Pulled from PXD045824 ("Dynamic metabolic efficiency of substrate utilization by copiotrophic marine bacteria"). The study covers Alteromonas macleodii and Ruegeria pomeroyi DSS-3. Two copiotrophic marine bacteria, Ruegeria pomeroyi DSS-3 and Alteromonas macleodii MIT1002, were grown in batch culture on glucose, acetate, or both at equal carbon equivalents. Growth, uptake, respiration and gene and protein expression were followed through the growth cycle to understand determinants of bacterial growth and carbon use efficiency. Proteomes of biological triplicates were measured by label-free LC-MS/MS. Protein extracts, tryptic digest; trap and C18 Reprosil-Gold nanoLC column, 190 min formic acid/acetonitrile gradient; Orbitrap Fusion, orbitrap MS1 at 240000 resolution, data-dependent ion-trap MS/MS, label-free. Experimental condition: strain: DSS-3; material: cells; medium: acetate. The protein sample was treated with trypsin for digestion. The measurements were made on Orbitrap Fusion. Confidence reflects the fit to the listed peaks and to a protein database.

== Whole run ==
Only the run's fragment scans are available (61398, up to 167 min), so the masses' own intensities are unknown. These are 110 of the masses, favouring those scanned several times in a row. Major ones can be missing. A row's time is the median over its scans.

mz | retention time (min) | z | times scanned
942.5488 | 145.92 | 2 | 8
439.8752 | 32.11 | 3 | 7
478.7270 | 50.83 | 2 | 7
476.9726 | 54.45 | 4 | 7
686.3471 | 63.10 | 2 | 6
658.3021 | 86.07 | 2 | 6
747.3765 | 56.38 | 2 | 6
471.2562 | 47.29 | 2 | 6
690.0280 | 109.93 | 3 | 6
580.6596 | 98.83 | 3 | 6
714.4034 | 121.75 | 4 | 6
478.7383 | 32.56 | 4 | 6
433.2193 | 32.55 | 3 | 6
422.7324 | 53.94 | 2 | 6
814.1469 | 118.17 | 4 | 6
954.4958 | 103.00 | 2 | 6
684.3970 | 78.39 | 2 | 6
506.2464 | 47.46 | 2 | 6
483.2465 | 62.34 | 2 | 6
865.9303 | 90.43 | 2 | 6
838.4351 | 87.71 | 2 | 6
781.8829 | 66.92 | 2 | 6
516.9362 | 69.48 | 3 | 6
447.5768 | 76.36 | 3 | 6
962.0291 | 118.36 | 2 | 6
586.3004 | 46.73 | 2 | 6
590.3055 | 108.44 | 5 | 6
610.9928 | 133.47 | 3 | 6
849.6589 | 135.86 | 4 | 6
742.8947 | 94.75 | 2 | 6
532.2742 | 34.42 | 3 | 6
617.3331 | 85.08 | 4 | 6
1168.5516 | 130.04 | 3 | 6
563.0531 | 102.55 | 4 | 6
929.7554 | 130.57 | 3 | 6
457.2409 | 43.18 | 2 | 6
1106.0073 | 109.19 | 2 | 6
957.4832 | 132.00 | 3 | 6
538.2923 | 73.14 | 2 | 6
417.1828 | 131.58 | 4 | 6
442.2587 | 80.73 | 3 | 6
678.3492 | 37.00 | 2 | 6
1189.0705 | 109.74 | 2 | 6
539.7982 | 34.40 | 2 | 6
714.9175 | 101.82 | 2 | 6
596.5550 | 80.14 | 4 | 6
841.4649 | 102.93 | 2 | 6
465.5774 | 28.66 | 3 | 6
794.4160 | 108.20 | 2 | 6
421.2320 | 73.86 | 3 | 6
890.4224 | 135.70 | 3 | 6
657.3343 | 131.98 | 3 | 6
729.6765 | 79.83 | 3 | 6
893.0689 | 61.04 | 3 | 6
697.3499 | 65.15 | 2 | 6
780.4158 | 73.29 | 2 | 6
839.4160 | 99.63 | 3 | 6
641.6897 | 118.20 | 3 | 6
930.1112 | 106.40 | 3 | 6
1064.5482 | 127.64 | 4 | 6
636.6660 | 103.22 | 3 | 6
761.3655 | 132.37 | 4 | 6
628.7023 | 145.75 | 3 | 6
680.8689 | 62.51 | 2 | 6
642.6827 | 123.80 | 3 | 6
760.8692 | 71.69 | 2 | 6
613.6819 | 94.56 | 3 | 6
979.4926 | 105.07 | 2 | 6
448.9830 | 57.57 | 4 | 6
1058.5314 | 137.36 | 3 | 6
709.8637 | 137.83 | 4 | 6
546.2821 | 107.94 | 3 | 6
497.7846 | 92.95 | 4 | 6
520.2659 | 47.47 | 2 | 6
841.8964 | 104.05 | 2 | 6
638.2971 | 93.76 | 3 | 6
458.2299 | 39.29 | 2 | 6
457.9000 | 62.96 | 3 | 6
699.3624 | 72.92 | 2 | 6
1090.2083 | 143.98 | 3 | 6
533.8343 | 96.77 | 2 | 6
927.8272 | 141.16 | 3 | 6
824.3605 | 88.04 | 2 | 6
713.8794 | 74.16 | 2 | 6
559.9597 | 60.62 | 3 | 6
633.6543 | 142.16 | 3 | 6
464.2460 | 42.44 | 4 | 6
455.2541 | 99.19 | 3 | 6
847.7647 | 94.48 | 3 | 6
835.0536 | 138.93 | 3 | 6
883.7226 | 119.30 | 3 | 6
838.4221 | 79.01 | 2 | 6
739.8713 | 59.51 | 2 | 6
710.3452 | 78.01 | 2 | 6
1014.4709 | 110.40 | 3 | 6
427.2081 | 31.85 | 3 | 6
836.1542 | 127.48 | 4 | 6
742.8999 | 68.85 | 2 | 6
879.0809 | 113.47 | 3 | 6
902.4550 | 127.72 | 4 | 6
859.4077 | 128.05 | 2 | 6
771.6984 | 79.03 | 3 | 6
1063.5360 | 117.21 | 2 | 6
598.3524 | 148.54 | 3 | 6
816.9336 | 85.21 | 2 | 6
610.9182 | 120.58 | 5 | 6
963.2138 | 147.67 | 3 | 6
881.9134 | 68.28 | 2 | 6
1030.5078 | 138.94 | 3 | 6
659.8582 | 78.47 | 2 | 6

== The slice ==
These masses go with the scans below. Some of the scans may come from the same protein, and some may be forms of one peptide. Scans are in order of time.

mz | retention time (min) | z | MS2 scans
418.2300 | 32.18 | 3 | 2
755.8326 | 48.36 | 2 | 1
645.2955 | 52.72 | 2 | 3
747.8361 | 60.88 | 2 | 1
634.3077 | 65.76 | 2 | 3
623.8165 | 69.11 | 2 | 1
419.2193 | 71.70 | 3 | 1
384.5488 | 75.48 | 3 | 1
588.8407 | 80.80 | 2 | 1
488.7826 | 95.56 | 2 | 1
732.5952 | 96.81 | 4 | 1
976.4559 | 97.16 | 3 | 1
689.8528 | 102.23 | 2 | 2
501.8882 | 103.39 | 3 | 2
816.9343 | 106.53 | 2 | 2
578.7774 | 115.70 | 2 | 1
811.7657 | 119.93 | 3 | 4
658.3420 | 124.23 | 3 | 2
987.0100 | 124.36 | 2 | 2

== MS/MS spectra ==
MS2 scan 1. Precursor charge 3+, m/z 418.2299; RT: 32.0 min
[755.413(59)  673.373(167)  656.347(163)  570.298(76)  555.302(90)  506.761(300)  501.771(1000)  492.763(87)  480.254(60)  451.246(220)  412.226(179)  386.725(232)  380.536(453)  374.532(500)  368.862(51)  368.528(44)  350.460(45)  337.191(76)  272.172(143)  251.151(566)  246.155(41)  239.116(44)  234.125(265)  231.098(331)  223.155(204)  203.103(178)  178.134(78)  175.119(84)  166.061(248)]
Best hit: LHTEVTGSRPR
Estimated probability: 0.99
From: Chitooligosaccharide deacetylase (SPO0872, Q5LV30)
Marked peaks: y1 (175.119) | int. TE-CO (203.103) | a2 (223.155) | int. TE (231.098) | int. HT (239.116) | b2 (251.151) | y2 (272.172) | y6 2+ (337.191) | y10 3+ (380.536) | y7 2+ (386.725) | p-H2O 3+ (412.226) | y8 2+ (451.246) | y9-H2O 2+ (492.763) | y9 2+ (501.771) | y5-NH3 (555.302) | y10 2+ (570.298) | y6-NH3 (656.347) | y6 (673.373) | y7-NH3 (755.413)

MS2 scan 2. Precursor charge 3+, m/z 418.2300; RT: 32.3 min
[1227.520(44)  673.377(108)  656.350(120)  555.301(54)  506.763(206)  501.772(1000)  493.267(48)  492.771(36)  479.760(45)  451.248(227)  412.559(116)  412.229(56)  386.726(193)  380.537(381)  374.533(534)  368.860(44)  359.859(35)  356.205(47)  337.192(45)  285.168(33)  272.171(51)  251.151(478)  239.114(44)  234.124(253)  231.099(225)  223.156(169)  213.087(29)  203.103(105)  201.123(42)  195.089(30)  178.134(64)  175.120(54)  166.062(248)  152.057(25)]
The same precursor as scan 1 and at about the same time. Shared peaks include that scan's y1, y2, y6, y6 2+, y7 2+, y8 2+, y9 2+ and y10 3+.
Best hit: LHTEVTGSRPR
Estimated probability: 0.99
From: Chitooligosaccharide deacetylase (SPO0872, Q5LV30)
Marked peaks: y1 (175.120) | int. VT (201.123) | int. TE-CO (203.103) | int. TE-H2O (213.087) | a2 (223.156) | int. TE (231.099) | int. HT (239.114) | b2 (251.151) | y2 (272.171) | y6 2+ (337.192) | y10 3+ (380.537) | y7 2+ (386.726) | p-H2O 3+ (412.229) | p-NH3 3+ (412.559) | y8 2+ (451.248) | y9-H2O 2+ (492.771) | y9 2+ (501.772) | y5-NH3 (555.301) | y6-NH3 (656.350) | y6 (673.377)

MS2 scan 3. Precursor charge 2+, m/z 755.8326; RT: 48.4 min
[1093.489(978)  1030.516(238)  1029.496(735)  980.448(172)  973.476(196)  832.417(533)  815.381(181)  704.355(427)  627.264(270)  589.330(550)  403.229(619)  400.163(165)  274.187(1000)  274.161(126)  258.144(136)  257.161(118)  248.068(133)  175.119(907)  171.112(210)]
Best hit: IGSC[Carbamidomethyl]GGM[Oxidation]QDSVEVR
Estimated probability: 0.99
From: Purine nucleoside phosphorylase DeoD-type (deoD, Q5LXG0)
Marked peaks: b2 (171.112) | y1 (175.119) | int. SC[Carbamidomethyl] (248.068) | y2-NH3 (257.161) | b3 (258.144) | y2 (274.187) | b4-H2O (400.163) | y3 (403.229) | y5 (589.330) | y11 2+ (627.264) | y6 (704.355) | y7-NH3 (815.381) | y7 (832.417) | y10-CH4SO (1029.496) | y10 (1093.489)

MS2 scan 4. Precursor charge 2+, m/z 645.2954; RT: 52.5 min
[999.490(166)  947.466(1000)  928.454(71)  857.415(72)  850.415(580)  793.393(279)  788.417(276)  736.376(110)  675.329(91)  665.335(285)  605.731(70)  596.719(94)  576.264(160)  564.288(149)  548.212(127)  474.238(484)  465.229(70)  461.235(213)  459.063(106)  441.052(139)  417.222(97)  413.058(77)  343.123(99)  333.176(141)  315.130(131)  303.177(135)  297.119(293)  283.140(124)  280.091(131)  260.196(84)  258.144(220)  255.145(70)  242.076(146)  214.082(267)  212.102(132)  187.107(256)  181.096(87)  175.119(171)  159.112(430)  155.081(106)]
Best hit: no peptide assigned

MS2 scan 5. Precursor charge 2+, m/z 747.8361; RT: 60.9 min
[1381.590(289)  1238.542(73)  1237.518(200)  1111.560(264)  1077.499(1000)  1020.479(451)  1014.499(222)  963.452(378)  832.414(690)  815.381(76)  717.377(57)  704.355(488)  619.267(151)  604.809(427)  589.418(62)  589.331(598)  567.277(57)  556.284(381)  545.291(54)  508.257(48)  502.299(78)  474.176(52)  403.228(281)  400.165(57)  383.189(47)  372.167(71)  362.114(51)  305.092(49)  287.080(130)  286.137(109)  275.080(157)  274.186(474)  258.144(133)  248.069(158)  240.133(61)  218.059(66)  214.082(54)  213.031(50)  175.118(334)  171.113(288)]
Compared with scan 3, the neutral mass is about 15.99 Da lighter. Shared peaks include scan 3's b2, b3, y1, y2, y3, y5, y6 and y7. Moved by the same mass, divided by the ion's charge: scan 3's y10 to 1077.499, y11 2+ to 619.267.
Best hit: IGSC[Carbamidomethyl]GGMQDSVEVR
Estimated probability: 0.99
From: Purine nucleoside phosphorylase DeoD-type (deoD, Q5LXG0)
Marked peaks: b2 (171.113) | y1 (175.118) | int. C[Carbamidomethyl]G (218.059) | b3-H2O (240.133) | int. SC[Carbamidomethyl] (248.069) | b3 (258.144) | y2 (274.186) | int. C[Carbamidomethyl]GG (275.080) | int. GSC[Carbamidomethyl]-H2O (287.080) | int. GSC[Carbamidomethyl] (305.092) | int. GSC[Carbamidomethyl]G (362.114) | b4-H2O (400.165) | y3 (403.228) | y4 (502.299) | y5 (589.331) | y11 2+ (619.267) | y6 (704.355) | y7-NH3 (815.381) | y7 (832.414) | y8 (963.452) | y9 (1020.479) | y10 (1077.499) | y11 (1237.518) | y13 (1381.590)

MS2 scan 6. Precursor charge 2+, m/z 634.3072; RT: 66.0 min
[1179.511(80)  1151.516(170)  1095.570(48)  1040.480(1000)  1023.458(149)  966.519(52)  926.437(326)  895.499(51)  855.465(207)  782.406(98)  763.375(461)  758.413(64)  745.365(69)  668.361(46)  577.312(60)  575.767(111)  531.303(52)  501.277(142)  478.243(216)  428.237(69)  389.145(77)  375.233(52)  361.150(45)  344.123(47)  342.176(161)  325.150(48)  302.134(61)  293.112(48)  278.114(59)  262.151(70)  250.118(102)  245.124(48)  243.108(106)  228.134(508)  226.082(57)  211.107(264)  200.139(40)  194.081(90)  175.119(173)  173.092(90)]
Best hit: INMASNEVYAR
Estimated probability: 0.60
From: Efflux transporter, outer membrane factor lipoprotein, NodT family (ALFOR1_20287, A0A6T9XY74, Alteromonas macleodii), if the peptide is right
Marked peaks: y1 (175.119) | a2 (200.139) | b2-NH3 (211.107) | b2 (228.134) | y9-NH3 (1023.458) | y9 (1040.480)

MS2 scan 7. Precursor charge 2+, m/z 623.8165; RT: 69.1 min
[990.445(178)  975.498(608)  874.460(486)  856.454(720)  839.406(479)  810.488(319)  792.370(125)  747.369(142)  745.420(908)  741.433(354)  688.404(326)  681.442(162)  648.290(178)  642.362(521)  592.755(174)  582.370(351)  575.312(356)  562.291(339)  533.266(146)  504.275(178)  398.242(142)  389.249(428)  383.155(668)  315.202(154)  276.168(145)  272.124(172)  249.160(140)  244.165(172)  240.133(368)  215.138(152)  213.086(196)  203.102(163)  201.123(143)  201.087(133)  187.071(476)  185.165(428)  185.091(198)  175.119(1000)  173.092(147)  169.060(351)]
Best hit: AAETEGLADTLR
Estimated probability: 0.99
From: Benzoate-coenzyme A ligase (badA-1, Q5LM67)
Marked peaks: int. EG-H2O (169.060) | int. AE-CO (173.092) | y1 (175.119) | int. EG (187.071) | int. AE (201.087) | int. TL (215.138) | b3 (272.124) | y3 (389.249) | y4 (504.275) | y5 (575.312) | y6 (688.404) | y7 (745.420) | y8-H2O (856.454) | y8 (874.460) | y9 (975.498)

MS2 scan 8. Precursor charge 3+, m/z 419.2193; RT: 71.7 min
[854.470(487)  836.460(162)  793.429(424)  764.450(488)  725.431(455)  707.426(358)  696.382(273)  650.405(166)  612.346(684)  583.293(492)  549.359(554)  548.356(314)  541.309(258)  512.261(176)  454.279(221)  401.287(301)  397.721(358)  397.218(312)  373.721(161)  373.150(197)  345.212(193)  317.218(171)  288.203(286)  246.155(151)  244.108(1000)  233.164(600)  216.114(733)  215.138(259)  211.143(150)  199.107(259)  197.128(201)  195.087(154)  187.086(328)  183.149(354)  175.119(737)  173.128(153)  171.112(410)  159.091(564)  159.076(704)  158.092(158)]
Best hit: SAGWEIASHGLK
Estimated probability: 0.99
From: Chitooligosaccharide deacetylase (SPO0872, Q5LV30)
Marked peaks: b2 (159.076) | imm(W) (159.091) | y3 (317.218) | int. GWE (373.150) | y4 (454.279) | y9-NH3 2+ (512.261) | y5 (541.309) | y6 (612.346) | y7-H2O (707.426) | y7 (725.431) | y8-H2O (836.460) | y8 (854.470)

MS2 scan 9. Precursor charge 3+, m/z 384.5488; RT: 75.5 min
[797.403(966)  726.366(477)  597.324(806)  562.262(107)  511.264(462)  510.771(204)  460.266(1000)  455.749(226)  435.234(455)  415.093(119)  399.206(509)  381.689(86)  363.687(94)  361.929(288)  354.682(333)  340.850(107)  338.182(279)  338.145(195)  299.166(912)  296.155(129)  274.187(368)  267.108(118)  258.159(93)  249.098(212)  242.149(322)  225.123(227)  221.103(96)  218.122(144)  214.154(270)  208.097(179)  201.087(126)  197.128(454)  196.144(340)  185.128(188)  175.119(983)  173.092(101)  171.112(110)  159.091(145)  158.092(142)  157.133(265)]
Best hit: LQIAEHWVR
Estimated probability: 0.99
From: Chitooligosaccharide deacetylase (SPO0872, Q5LV30)
Marked peaks: int. IA-CO (157.133) | y1-NH3 (158.092) | imm(W) (159.091) | int. AE-CO (173.092) | y1 (175.119) | int. IA (185.128) | int. AE (201.087) | a2 (214.154) | b2-NH3 (225.123) | b2 (242.149) | int. EH-H2O (249.098) | int. EH (267.108) | y2 (274.187) | y4 2+ (299.166) | int. AEH (338.145) | y5-H2O 2+ (354.682) | y5 2+ (363.687) | y6 2+ (399.206) | y7 2+ (455.749) | y3 (460.266) | y8-H2O 2+ (510.771) | y8-NH3 2+ (511.264) | y4 (597.324) | y5 (726.366) | y6 (797.403)

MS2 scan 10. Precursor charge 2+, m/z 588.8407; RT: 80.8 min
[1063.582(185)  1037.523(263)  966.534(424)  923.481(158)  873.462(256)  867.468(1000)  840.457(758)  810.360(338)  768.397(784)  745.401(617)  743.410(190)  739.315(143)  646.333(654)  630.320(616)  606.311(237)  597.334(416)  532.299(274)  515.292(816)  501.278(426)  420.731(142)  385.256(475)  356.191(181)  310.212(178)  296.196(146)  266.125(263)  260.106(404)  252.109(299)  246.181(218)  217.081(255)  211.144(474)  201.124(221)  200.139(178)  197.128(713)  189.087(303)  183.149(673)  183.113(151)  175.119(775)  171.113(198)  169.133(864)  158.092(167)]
Best hit: IPVVGNPDLPR
Estimated probability: 0.99
From: Membrane protein, putative (SPO2057, Q5LRR8)
Marked peaks: y1-NH3 (158.092) | y1 (175.119) | a2 (183.149) | b2 (211.144) | int. PVV (296.196) | b3 (310.212) | y6 2+ (356.191) | y3 (385.256) | y10 2+ (532.299) | y5 (597.334) | y7 (768.397) | y8 (867.468) | y9 (966.534) | y10 (1063.582)
Probable co-eluting peptide: GLMQVMPATAR (2+), giving b2 (171.113) | y5 (515.292) | y6 (646.333) | y7 (745.401) | y8 (873.462)

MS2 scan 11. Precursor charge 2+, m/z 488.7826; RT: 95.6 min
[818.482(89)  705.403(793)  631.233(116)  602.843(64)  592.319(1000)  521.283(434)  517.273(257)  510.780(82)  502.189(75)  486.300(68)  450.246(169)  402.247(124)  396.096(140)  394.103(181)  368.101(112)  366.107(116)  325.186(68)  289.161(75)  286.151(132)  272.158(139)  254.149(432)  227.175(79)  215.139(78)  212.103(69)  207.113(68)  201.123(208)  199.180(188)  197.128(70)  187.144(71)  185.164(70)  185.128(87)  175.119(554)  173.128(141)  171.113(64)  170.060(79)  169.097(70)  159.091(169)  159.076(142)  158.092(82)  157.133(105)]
Best hit: ASILAAFQR
Estimated probability: 0.99
From: Chitooligosaccharide deacetylase (SPO0872, Q5LV30)
Marked peaks: int. LA-CO (157.133) | y1-NH3 (158.092) | b2 (159.076) | int. SI-CO (173.128) | y1 (175.119) | int. LA (185.128) | int. IL-CO (199.180) | int. SI (201.123) | int. IL (227.175) | b3-H2O (254.149) | b3 (272.158) | y2-NH3 (286.151) | y3 (450.246) | y4 (521.283) | y5 (592.319) | y6 (705.403) | y7 (818.482)

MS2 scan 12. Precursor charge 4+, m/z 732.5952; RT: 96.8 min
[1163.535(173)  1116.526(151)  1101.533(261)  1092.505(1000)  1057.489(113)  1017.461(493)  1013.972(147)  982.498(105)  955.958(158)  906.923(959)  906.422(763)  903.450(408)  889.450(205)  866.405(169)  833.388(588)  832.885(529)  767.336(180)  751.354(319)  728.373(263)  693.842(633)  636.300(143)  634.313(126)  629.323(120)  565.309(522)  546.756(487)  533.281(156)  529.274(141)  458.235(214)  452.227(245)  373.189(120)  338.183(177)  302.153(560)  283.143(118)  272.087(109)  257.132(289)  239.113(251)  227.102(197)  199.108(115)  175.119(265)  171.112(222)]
Best hit: THVGGIYSSDVFYDERPDLNEQMVR
Estimated probability: 0.99
From: Purine nucleoside phosphorylase DeoD-type (deoD, Q5LXG0)
Marked peaks: y1 (175.119) | b2 (239.113) | b3 (338.183) | b5 (452.227) | y4 (533.281) | b6 (565.309) | y10 2+ (629.323) | y11 2+ (693.842) | b7 (728.373) | y12 2+ (751.354) | y13 2+ (832.885) | y13 2+ isotope (833.388) | y7 (889.450) | y14 2+ (906.422) | y14 2+ isotope (906.923) | y15 2+ (955.958) | b10 (1017.461) | y9 (1101.533) | b11 (1116.526)
Probable co-eluting peptide: GLMAPEVMTLC[Carbamidomethyl]DK (2+), giving b2 (171.112) | b3 (302.153) | b4 (373.189) | y5 (636.300) | y6 (767.336) | y7 (866.405) | y9 (1092.505) | y10 (1163.535)

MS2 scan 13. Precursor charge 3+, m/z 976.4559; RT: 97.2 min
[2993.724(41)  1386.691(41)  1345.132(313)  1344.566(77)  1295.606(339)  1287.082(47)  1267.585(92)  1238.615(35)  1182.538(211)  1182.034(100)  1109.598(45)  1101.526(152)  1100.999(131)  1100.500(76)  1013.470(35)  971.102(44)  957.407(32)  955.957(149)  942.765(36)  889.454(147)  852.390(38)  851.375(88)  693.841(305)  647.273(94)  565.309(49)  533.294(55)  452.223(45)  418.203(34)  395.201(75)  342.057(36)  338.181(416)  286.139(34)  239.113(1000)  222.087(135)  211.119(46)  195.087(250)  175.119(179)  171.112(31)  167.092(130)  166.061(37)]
The same neutral mass as scan 12, at another charge and at about the same time. Recurring here: scan 12's b3, b5, b6, y1, y7, y9, y11 2+ and y15 2+.
Best hit: THVGGIYSSDVFYDERPDLNEQMVR
Estimated probability: 0.99
From: Purine nucleoside phosphorylase DeoD-type (deoD, Q5LXG0)
Marked peaks: int. GI (171.112) | y1 (175.119) | a2 (211.119) | b2 (239.113) | b3 (338.181) | b4 (395.201) | b5 (452.223) | b6 (565.309) | y11 2+ (693.841) | y7 (889.454) | y15 2+ (955.957) | y16 2+ (1013.470) | y18 2+ (1100.500) | y18 2+ isotope (1100.999) | y9 (1101.526) | y19 2+ (1182.034) | y19 2+ isotope (1182.538) | y22-NH3 2+ (1287.082) | y22 2+ (1295.606) | y23 2+ (1345.132) | y11 (1386.691)

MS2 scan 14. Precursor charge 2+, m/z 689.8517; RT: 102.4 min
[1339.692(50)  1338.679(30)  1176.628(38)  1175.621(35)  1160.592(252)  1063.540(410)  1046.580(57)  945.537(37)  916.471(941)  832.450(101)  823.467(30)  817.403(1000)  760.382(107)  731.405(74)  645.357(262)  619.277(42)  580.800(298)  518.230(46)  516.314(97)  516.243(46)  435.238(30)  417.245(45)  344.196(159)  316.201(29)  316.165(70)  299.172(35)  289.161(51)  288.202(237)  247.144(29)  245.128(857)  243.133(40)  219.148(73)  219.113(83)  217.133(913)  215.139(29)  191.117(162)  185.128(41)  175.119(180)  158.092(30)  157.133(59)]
Best hit: FAPFVGDEVELR
Estimated probability: 0.99
From: Lipid/polyisoprenoid-binding YceI-like domain-containing protein (SPO2279, Q5LR52)
Marked peaks: y1-NH3 (158.092) | y1 (175.119) | a2 (191.117) | int. EL-CO (215.139) | int. PF-CO (217.133) | b2 (219.113) | int. FV-CO (219.148) | int. EL (243.133) | int. PF (245.128) | int. FV (247.144) | y2 (288.202) | b3 (316.165) | int. PFV (344.196) | y3 (417.245) | int. PFVGD (516.243) | y4 (516.314) | y10 2+ (580.800) | y5 (645.357) | y6 (760.382) | y7 (817.403) | y8 (916.471) | y9 (1063.540) | y10 (1160.592)
Probable co-eluting peptide: LAQGLLEYETLTGEEIKR (3+), giving b2 (185.128) | y6 (731.405) | y7 (832.450) | y8 (945.537) | y9 (1046.580) | y10 (1175.621) | y11 (1338.679)

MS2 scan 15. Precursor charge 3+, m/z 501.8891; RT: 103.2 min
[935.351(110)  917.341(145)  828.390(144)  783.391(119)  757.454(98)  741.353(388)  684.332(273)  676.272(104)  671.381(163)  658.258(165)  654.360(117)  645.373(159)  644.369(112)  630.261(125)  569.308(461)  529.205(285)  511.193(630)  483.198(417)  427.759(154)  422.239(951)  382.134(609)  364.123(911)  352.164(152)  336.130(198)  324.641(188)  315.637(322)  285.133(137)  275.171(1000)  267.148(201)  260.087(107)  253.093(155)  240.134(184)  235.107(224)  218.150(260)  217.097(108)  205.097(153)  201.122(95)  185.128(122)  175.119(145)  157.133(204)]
Best hit: EDHFFSGDFFGAK
Estimated probability: 0.99
From: Lipid/polyisoprenoid-binding YceI-like domain-containing protein (SPO2279, Q5LR52)
Marked peaks: y2-NH3 (201.122) | int. FG (205.097) | int. FS-H2O (217.097) | y2 (218.150) | int. FS (235.107) | int. DH (253.093) | int. SGD (260.087) | y3 (275.171) | int. HF (285.133) | int. FFG (352.164) | b3-H2O (364.123) | b3 (382.134) | y4 (422.239) | b4-H2O (511.193) | b4 (529.205) | y5 (569.308) | b5-H2O (658.258) | b5 (676.272) | y6 (684.332) | y7 (741.353) | y8 (828.390) | b8-H2O (917.341) | b8 (935.351)

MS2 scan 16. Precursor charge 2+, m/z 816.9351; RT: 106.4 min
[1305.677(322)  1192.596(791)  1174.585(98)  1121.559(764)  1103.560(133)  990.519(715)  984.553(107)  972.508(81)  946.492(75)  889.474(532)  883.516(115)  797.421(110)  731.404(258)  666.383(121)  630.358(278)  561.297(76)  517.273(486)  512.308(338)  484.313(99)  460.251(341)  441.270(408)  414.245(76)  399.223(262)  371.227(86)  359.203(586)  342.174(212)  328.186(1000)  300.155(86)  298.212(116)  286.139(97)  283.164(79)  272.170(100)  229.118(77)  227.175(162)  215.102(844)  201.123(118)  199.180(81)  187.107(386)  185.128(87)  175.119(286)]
Best hit: DVILAMTASTLGTPSR
Estimated probability: 0.99
From: Purine nucleoside phosphorylase DeoD-type (deoD, Q5LXG0)
Marked peaks: y1 (175.119) | int. LA (185.128) | a2 (187.107) | int. IL-CO (199.180) | b2 (215.102) | int. IL (227.175) | int. TPS (286.139) | int. ILA (298.212) | b3 (328.186) | y3-NH3 (342.174) | y3 (359.203) | b4 (441.270) | y4 (460.251) | a5 (484.313) | b5 (512.308) | y5 (517.273) | y6 (630.358) | y7 (731.404) | b8-H2O (797.421) | y9 (889.474) | y10-H2O (972.508) | y10 (990.519) | y11-H2O (1103.560) | y11 (1121.559) | y12-H2O (1174.585) | y12 (1192.596) | y13 (1305.677)

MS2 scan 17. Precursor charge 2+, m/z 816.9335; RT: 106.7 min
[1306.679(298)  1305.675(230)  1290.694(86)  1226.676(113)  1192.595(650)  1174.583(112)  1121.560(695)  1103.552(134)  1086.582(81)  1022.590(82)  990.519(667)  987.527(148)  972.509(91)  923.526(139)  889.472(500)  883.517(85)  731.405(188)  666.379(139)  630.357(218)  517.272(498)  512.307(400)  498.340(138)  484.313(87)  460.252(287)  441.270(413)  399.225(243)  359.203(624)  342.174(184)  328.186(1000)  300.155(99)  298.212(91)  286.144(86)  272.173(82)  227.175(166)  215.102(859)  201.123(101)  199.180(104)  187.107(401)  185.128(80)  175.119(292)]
Same precursor as scan 16 and at about the same time. The peaks in common include scan 16's y5, y6, y7, y9, y10, y11, y12 and y13.
Best hit: DVILAMTASTLGTPSR
Estimated probability: 0.99
From: Purine nucleoside phosphorylase DeoD-type (deoD, Q5LXG0)
Marked peaks: y1 (175.119) | int. LA (185.128) | a2 (187.107) | int. IL-CO (199.180) | b2 (215.102) | int. IL (227.175) | int. ILA (298.212) | b3 (328.186) | y3-NH3 (342.174) | y3 (359.203) | b4 (441.270) | y4 (460.252) | a5 (484.313) | b5 (512.307) | y5 (517.272) | y6 (630.357) | y7 (731.405) | y9 (889.472) | y10-H2O (972.509) | y10 (990.519) | y11-H2O (1103.552) | y11 (1121.560) | y12-H2O (1174.583) | y12 (1192.595) | y13 (1305.675) | y13 isotope (1306.679)

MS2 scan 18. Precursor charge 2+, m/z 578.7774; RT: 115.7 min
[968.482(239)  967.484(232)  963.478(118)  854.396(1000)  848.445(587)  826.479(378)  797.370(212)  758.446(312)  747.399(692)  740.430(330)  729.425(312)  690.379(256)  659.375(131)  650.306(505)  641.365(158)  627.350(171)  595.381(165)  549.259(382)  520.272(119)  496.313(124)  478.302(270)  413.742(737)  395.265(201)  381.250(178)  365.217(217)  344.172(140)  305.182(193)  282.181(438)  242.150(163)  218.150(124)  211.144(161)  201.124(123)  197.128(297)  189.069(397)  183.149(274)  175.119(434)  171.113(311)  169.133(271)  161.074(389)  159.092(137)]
Best hit: GMLGFTGMWR isolated at M+1
Estimated probability: 0.99
From: Purine nucleoside phosphorylase DeoD-type (deoD, Q5LXG0)
Marked peaks: imm(W) (159.092) | a2 (161.074) | y1 (175.119) | b2 (189.069) | y2-NH3 (344.172) | y4 (549.259) | y5 (650.306) | y6 (797.370) | y7 (854.396) | y8 (967.484) | y8 isotope (968.482)

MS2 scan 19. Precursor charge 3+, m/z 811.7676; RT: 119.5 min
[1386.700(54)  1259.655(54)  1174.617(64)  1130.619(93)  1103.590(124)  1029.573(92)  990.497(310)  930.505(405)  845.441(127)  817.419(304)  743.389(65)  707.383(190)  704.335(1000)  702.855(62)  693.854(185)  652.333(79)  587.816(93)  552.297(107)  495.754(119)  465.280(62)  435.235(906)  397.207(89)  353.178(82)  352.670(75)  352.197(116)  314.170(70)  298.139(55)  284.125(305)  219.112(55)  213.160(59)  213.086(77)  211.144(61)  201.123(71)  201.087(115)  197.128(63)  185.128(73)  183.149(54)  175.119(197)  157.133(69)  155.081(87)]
Best hit: TIHIGANPGEIAETVLLPGDPYR
Estimated probability: 0.90
From: Purine nucleoside phosphorylase DeoD-type (deoD, Q5LXG0)
Marked peaks: int. PG (155.081) | int. IA-CO (157.133) | y1 (175.119) | int. LP-CO (183.149) | int. IA (185.128) | b2-H2O (197.128) | int. AE (201.087) | int. TV (201.123) | int. LP (211.144) | int. DP (213.086) | int. VL (213.160) | int. PGE (284.125) | int. EIA (314.170) | b3 (352.197) | y6 2+ (352.670) | int. PGEI (397.207) | y3 (435.235) | b4 (465.280) | b10 2+ (495.754) | b11 2+ (552.297) | b12 2+ (587.816) | b13 2+ (652.333) | b14-H2O 2+ (693.854) | b14 2+ (702.855) | y6 (704.335) | b7 (707.383) | b15-H2O 2+ (743.389) | y7 (817.419) | y8 (930.505) | b10 (990.497) | y9 (1029.573) | b11 (1103.590) | y10 (1130.619) | b12 (1174.617) | y11 (1259.655) | b14-H2O (1386.700)

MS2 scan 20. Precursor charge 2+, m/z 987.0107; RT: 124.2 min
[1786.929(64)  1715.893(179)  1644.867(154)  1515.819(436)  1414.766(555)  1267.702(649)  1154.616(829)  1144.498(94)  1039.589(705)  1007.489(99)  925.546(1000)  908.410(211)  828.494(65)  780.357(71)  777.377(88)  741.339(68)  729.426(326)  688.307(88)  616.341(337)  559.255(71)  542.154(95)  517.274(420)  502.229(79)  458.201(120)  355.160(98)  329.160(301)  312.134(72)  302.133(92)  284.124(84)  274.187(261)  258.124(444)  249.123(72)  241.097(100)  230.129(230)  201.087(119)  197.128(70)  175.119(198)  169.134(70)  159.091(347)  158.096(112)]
Best hit: WAAETFLDNPVLVNEVR
Estimated probability: 0.99
From: Purine nucleoside phosphorylase DeoD-type (deoD, Q5LXG0)
Marked peaks: imm(W) (159.091) | int. PV-CO (169.134) | y1 (175.119) | int. PV (197.128) | int. AE (201.087) | a2 (230.129) | int. TF (249.123) | b2 (258.124) | y2 (274.187) | int. AET-H2O (284.124) | int. AET (302.133) | b3 (329.160) | b4 (458.201) | y4 (517.274) | b5 (559.255) | y5 (616.341) | b6-H2O (688.307) | y6 (729.426) | y7 (828.494) | y8 (925.546) | y9 (1039.589) | y10 (1154.616) | y11 (1267.702) | y12 (1414.766) | y13 (1515.819) | y14 (1644.867) | y15 (1715.893) | y16 (1786.929)

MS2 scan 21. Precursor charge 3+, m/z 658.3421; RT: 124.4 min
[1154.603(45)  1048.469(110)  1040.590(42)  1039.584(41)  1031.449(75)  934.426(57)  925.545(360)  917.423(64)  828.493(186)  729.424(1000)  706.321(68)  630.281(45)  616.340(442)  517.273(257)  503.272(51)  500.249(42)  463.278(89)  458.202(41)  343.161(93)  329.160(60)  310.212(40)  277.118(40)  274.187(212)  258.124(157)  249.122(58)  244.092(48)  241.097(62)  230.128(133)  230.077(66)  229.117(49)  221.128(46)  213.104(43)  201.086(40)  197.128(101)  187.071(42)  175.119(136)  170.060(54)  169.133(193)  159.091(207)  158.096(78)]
Same neutral mass as scan 20, at another charge and at about the same time. Recurring here: scan 20's y2, y4, y5, y6, y7, y8, y9 and y10.
Best hit: WAAETFLDNPVLVNEVR
Estimated probability: 0.99
From: Purine nucleoside phosphorylase DeoD-type (deoD, Q5LXG0)
Marked peaks: imm(W) (159.091) | int. PV-CO (169.133) | y1 (175.119) | int. PV (197.128) | int. AE (201.086) | int. TF-CO (221.128) | int. LD (229.117) | int. DN (230.077) | a2 (230.128) | int. NE (244.092) | int. TF (249.122) | b2 (258.124) | y2 (274.187) | int. PVL (310.212) | b3 (329.160) | int. LDN (343.161) | b4 (458.202) | y8 2+ (463.278) | y4-NH3 (500.249) | y4 (517.273) | y5 (616.340) | b6 (706.321) | y6 (729.424) | y7 (828.493) | y8 (925.545) | b8 (934.426) | b9-NH3 (1031.449) | y9 (1039.584) | y9 isotope (1040.590) | b9 (1048.469) | y10 (1154.603)

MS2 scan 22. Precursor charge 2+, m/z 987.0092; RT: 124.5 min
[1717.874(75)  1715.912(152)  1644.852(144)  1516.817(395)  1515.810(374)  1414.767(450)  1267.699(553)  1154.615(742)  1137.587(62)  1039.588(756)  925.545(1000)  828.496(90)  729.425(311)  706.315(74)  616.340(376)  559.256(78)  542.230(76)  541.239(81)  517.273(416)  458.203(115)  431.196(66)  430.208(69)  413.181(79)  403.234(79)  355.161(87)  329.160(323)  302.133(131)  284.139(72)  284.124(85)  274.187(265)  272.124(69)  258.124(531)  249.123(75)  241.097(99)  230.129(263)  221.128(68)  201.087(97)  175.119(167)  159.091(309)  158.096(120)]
Same neutral mass as scan 21, in a different charge state and at about the same time. Shared peaks include that scan's y2, y4, y5, y6, y7, y8, y9 and y10.
Best hit: WAAETFLDNPVLVNEVR
Estimated probability: 0.99
From: Purine nucleoside phosphorylase DeoD-type (deoD, Q5LXG0)
Marked peaks: imm(W) (159.091) | y1 (175.119) | int. AE (201.087) | int. TF-CO (221.128) | a2 (230.129) | int. TF (249.123) | b2 (258.124) | int. AAE (272.124) | y2 (274.187) | int. AET-H2O (284.124) | int. AET (302.133) | b3 (329.160) | a4 (430.208) | b4 (458.203) | y4 (517.273) | b5-H2O (541.239) | b5 (559.256) | y5 (616.340) | b6 (706.315) | y6 (729.425) | y7 (828.496) | y8 (925.545) | y9 (1039.588) | y10-NH3 (1137.587) | y10 (1154.615) | y11 (1267.699) | y12 (1414.767) | y13 (1515.810) | y13 isotope (1516.817) | y14 (1644.852)

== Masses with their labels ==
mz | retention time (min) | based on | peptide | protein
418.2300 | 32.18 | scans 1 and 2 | LHTEVTGSRPR | Chitooligosaccharide deacetylase (Q5LV30)
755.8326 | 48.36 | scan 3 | IGSC[Carbamidomethyl]GGM[Oxidation]QDSVEVR | deoD
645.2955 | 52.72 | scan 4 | unassigned | -
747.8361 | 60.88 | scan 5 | IGSC[Carbamidomethyl]GGMQDSVEVR | deoD
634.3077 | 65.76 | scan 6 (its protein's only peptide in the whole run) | INMASNEVYAR (uncertain) | Efflux transporter, outer membrane factor lipoprotein, NodT family (A0A6T9XY74), if the peptide is right (rests on one peptide)
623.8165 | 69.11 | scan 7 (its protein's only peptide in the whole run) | AAETEGLADTLR | badA-1 (rests on one peptide)
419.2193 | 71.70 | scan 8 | SAGWEIASHGLK | Chitooligosaccharide deacetylase (Q5LV30)
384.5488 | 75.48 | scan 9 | LQIAEHWVR | Chitooligosaccharide deacetylase (Q5LV30)
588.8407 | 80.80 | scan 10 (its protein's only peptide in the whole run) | IPVVGNPDLPR | Membrane protein, putative (Q5LRR8) (rests on one peptide)
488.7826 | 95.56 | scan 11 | ASILAAFQR | Chitooligosaccharide deacetylase (Q5LV30)
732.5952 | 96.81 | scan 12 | THVGGIYSSDVFYDERPDLNEQMVR | deoD
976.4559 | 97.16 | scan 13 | THVGGIYSSDVFYDERPDLNEQMVR | deoD
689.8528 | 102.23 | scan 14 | FAPFVGDEVELR | Lipid/polyisoprenoid-binding YceI-like domain-containing protein (Q5LR52)
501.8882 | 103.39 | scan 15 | EDHFFSGDFFGAK | Lipid/polyisoprenoid-binding YceI-like domain-containing protein (Q5LR52)
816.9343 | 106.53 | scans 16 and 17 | DVILAMTASTLGTPSR | deoD
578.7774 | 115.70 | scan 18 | GMLGFTGMWR isolated at M+1 | deoD
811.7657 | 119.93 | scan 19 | TIHIGANPGEIAETVLLPGDPYR | deoD
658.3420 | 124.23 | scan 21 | WAAETFLDNPVLVNEVR | deoD
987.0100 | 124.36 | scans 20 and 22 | WAAETFLDNPVLVNEVR | deoD

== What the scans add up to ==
- Scans 1, 2, 8, 9 and 11: 4 peptides of Chitooligosaccharide deacetylase (SPO0872, Q5LV30). These scans cover residues 117-128, 150-160, 288-296 and 432-440 of its 471 residues.
- Scans 3, 5, 12, 13, 16, 17, 18, 19, 20, 21 and 22: 6 peptides of Purine nucleoside phosphorylase DeoD-type (deoD, Q5LXG0). These scans cover residues 2-24, 27-53, 88-117 and 148-172 of its 236 residues.
- Scans 14 and 15: 2 peptides of Lipid/polyisoprenoid-binding YceI-like domain-containing protein (SPO2279, Q5LR52). These scans cover residues 87-99 and 172-183 of its 192 residues.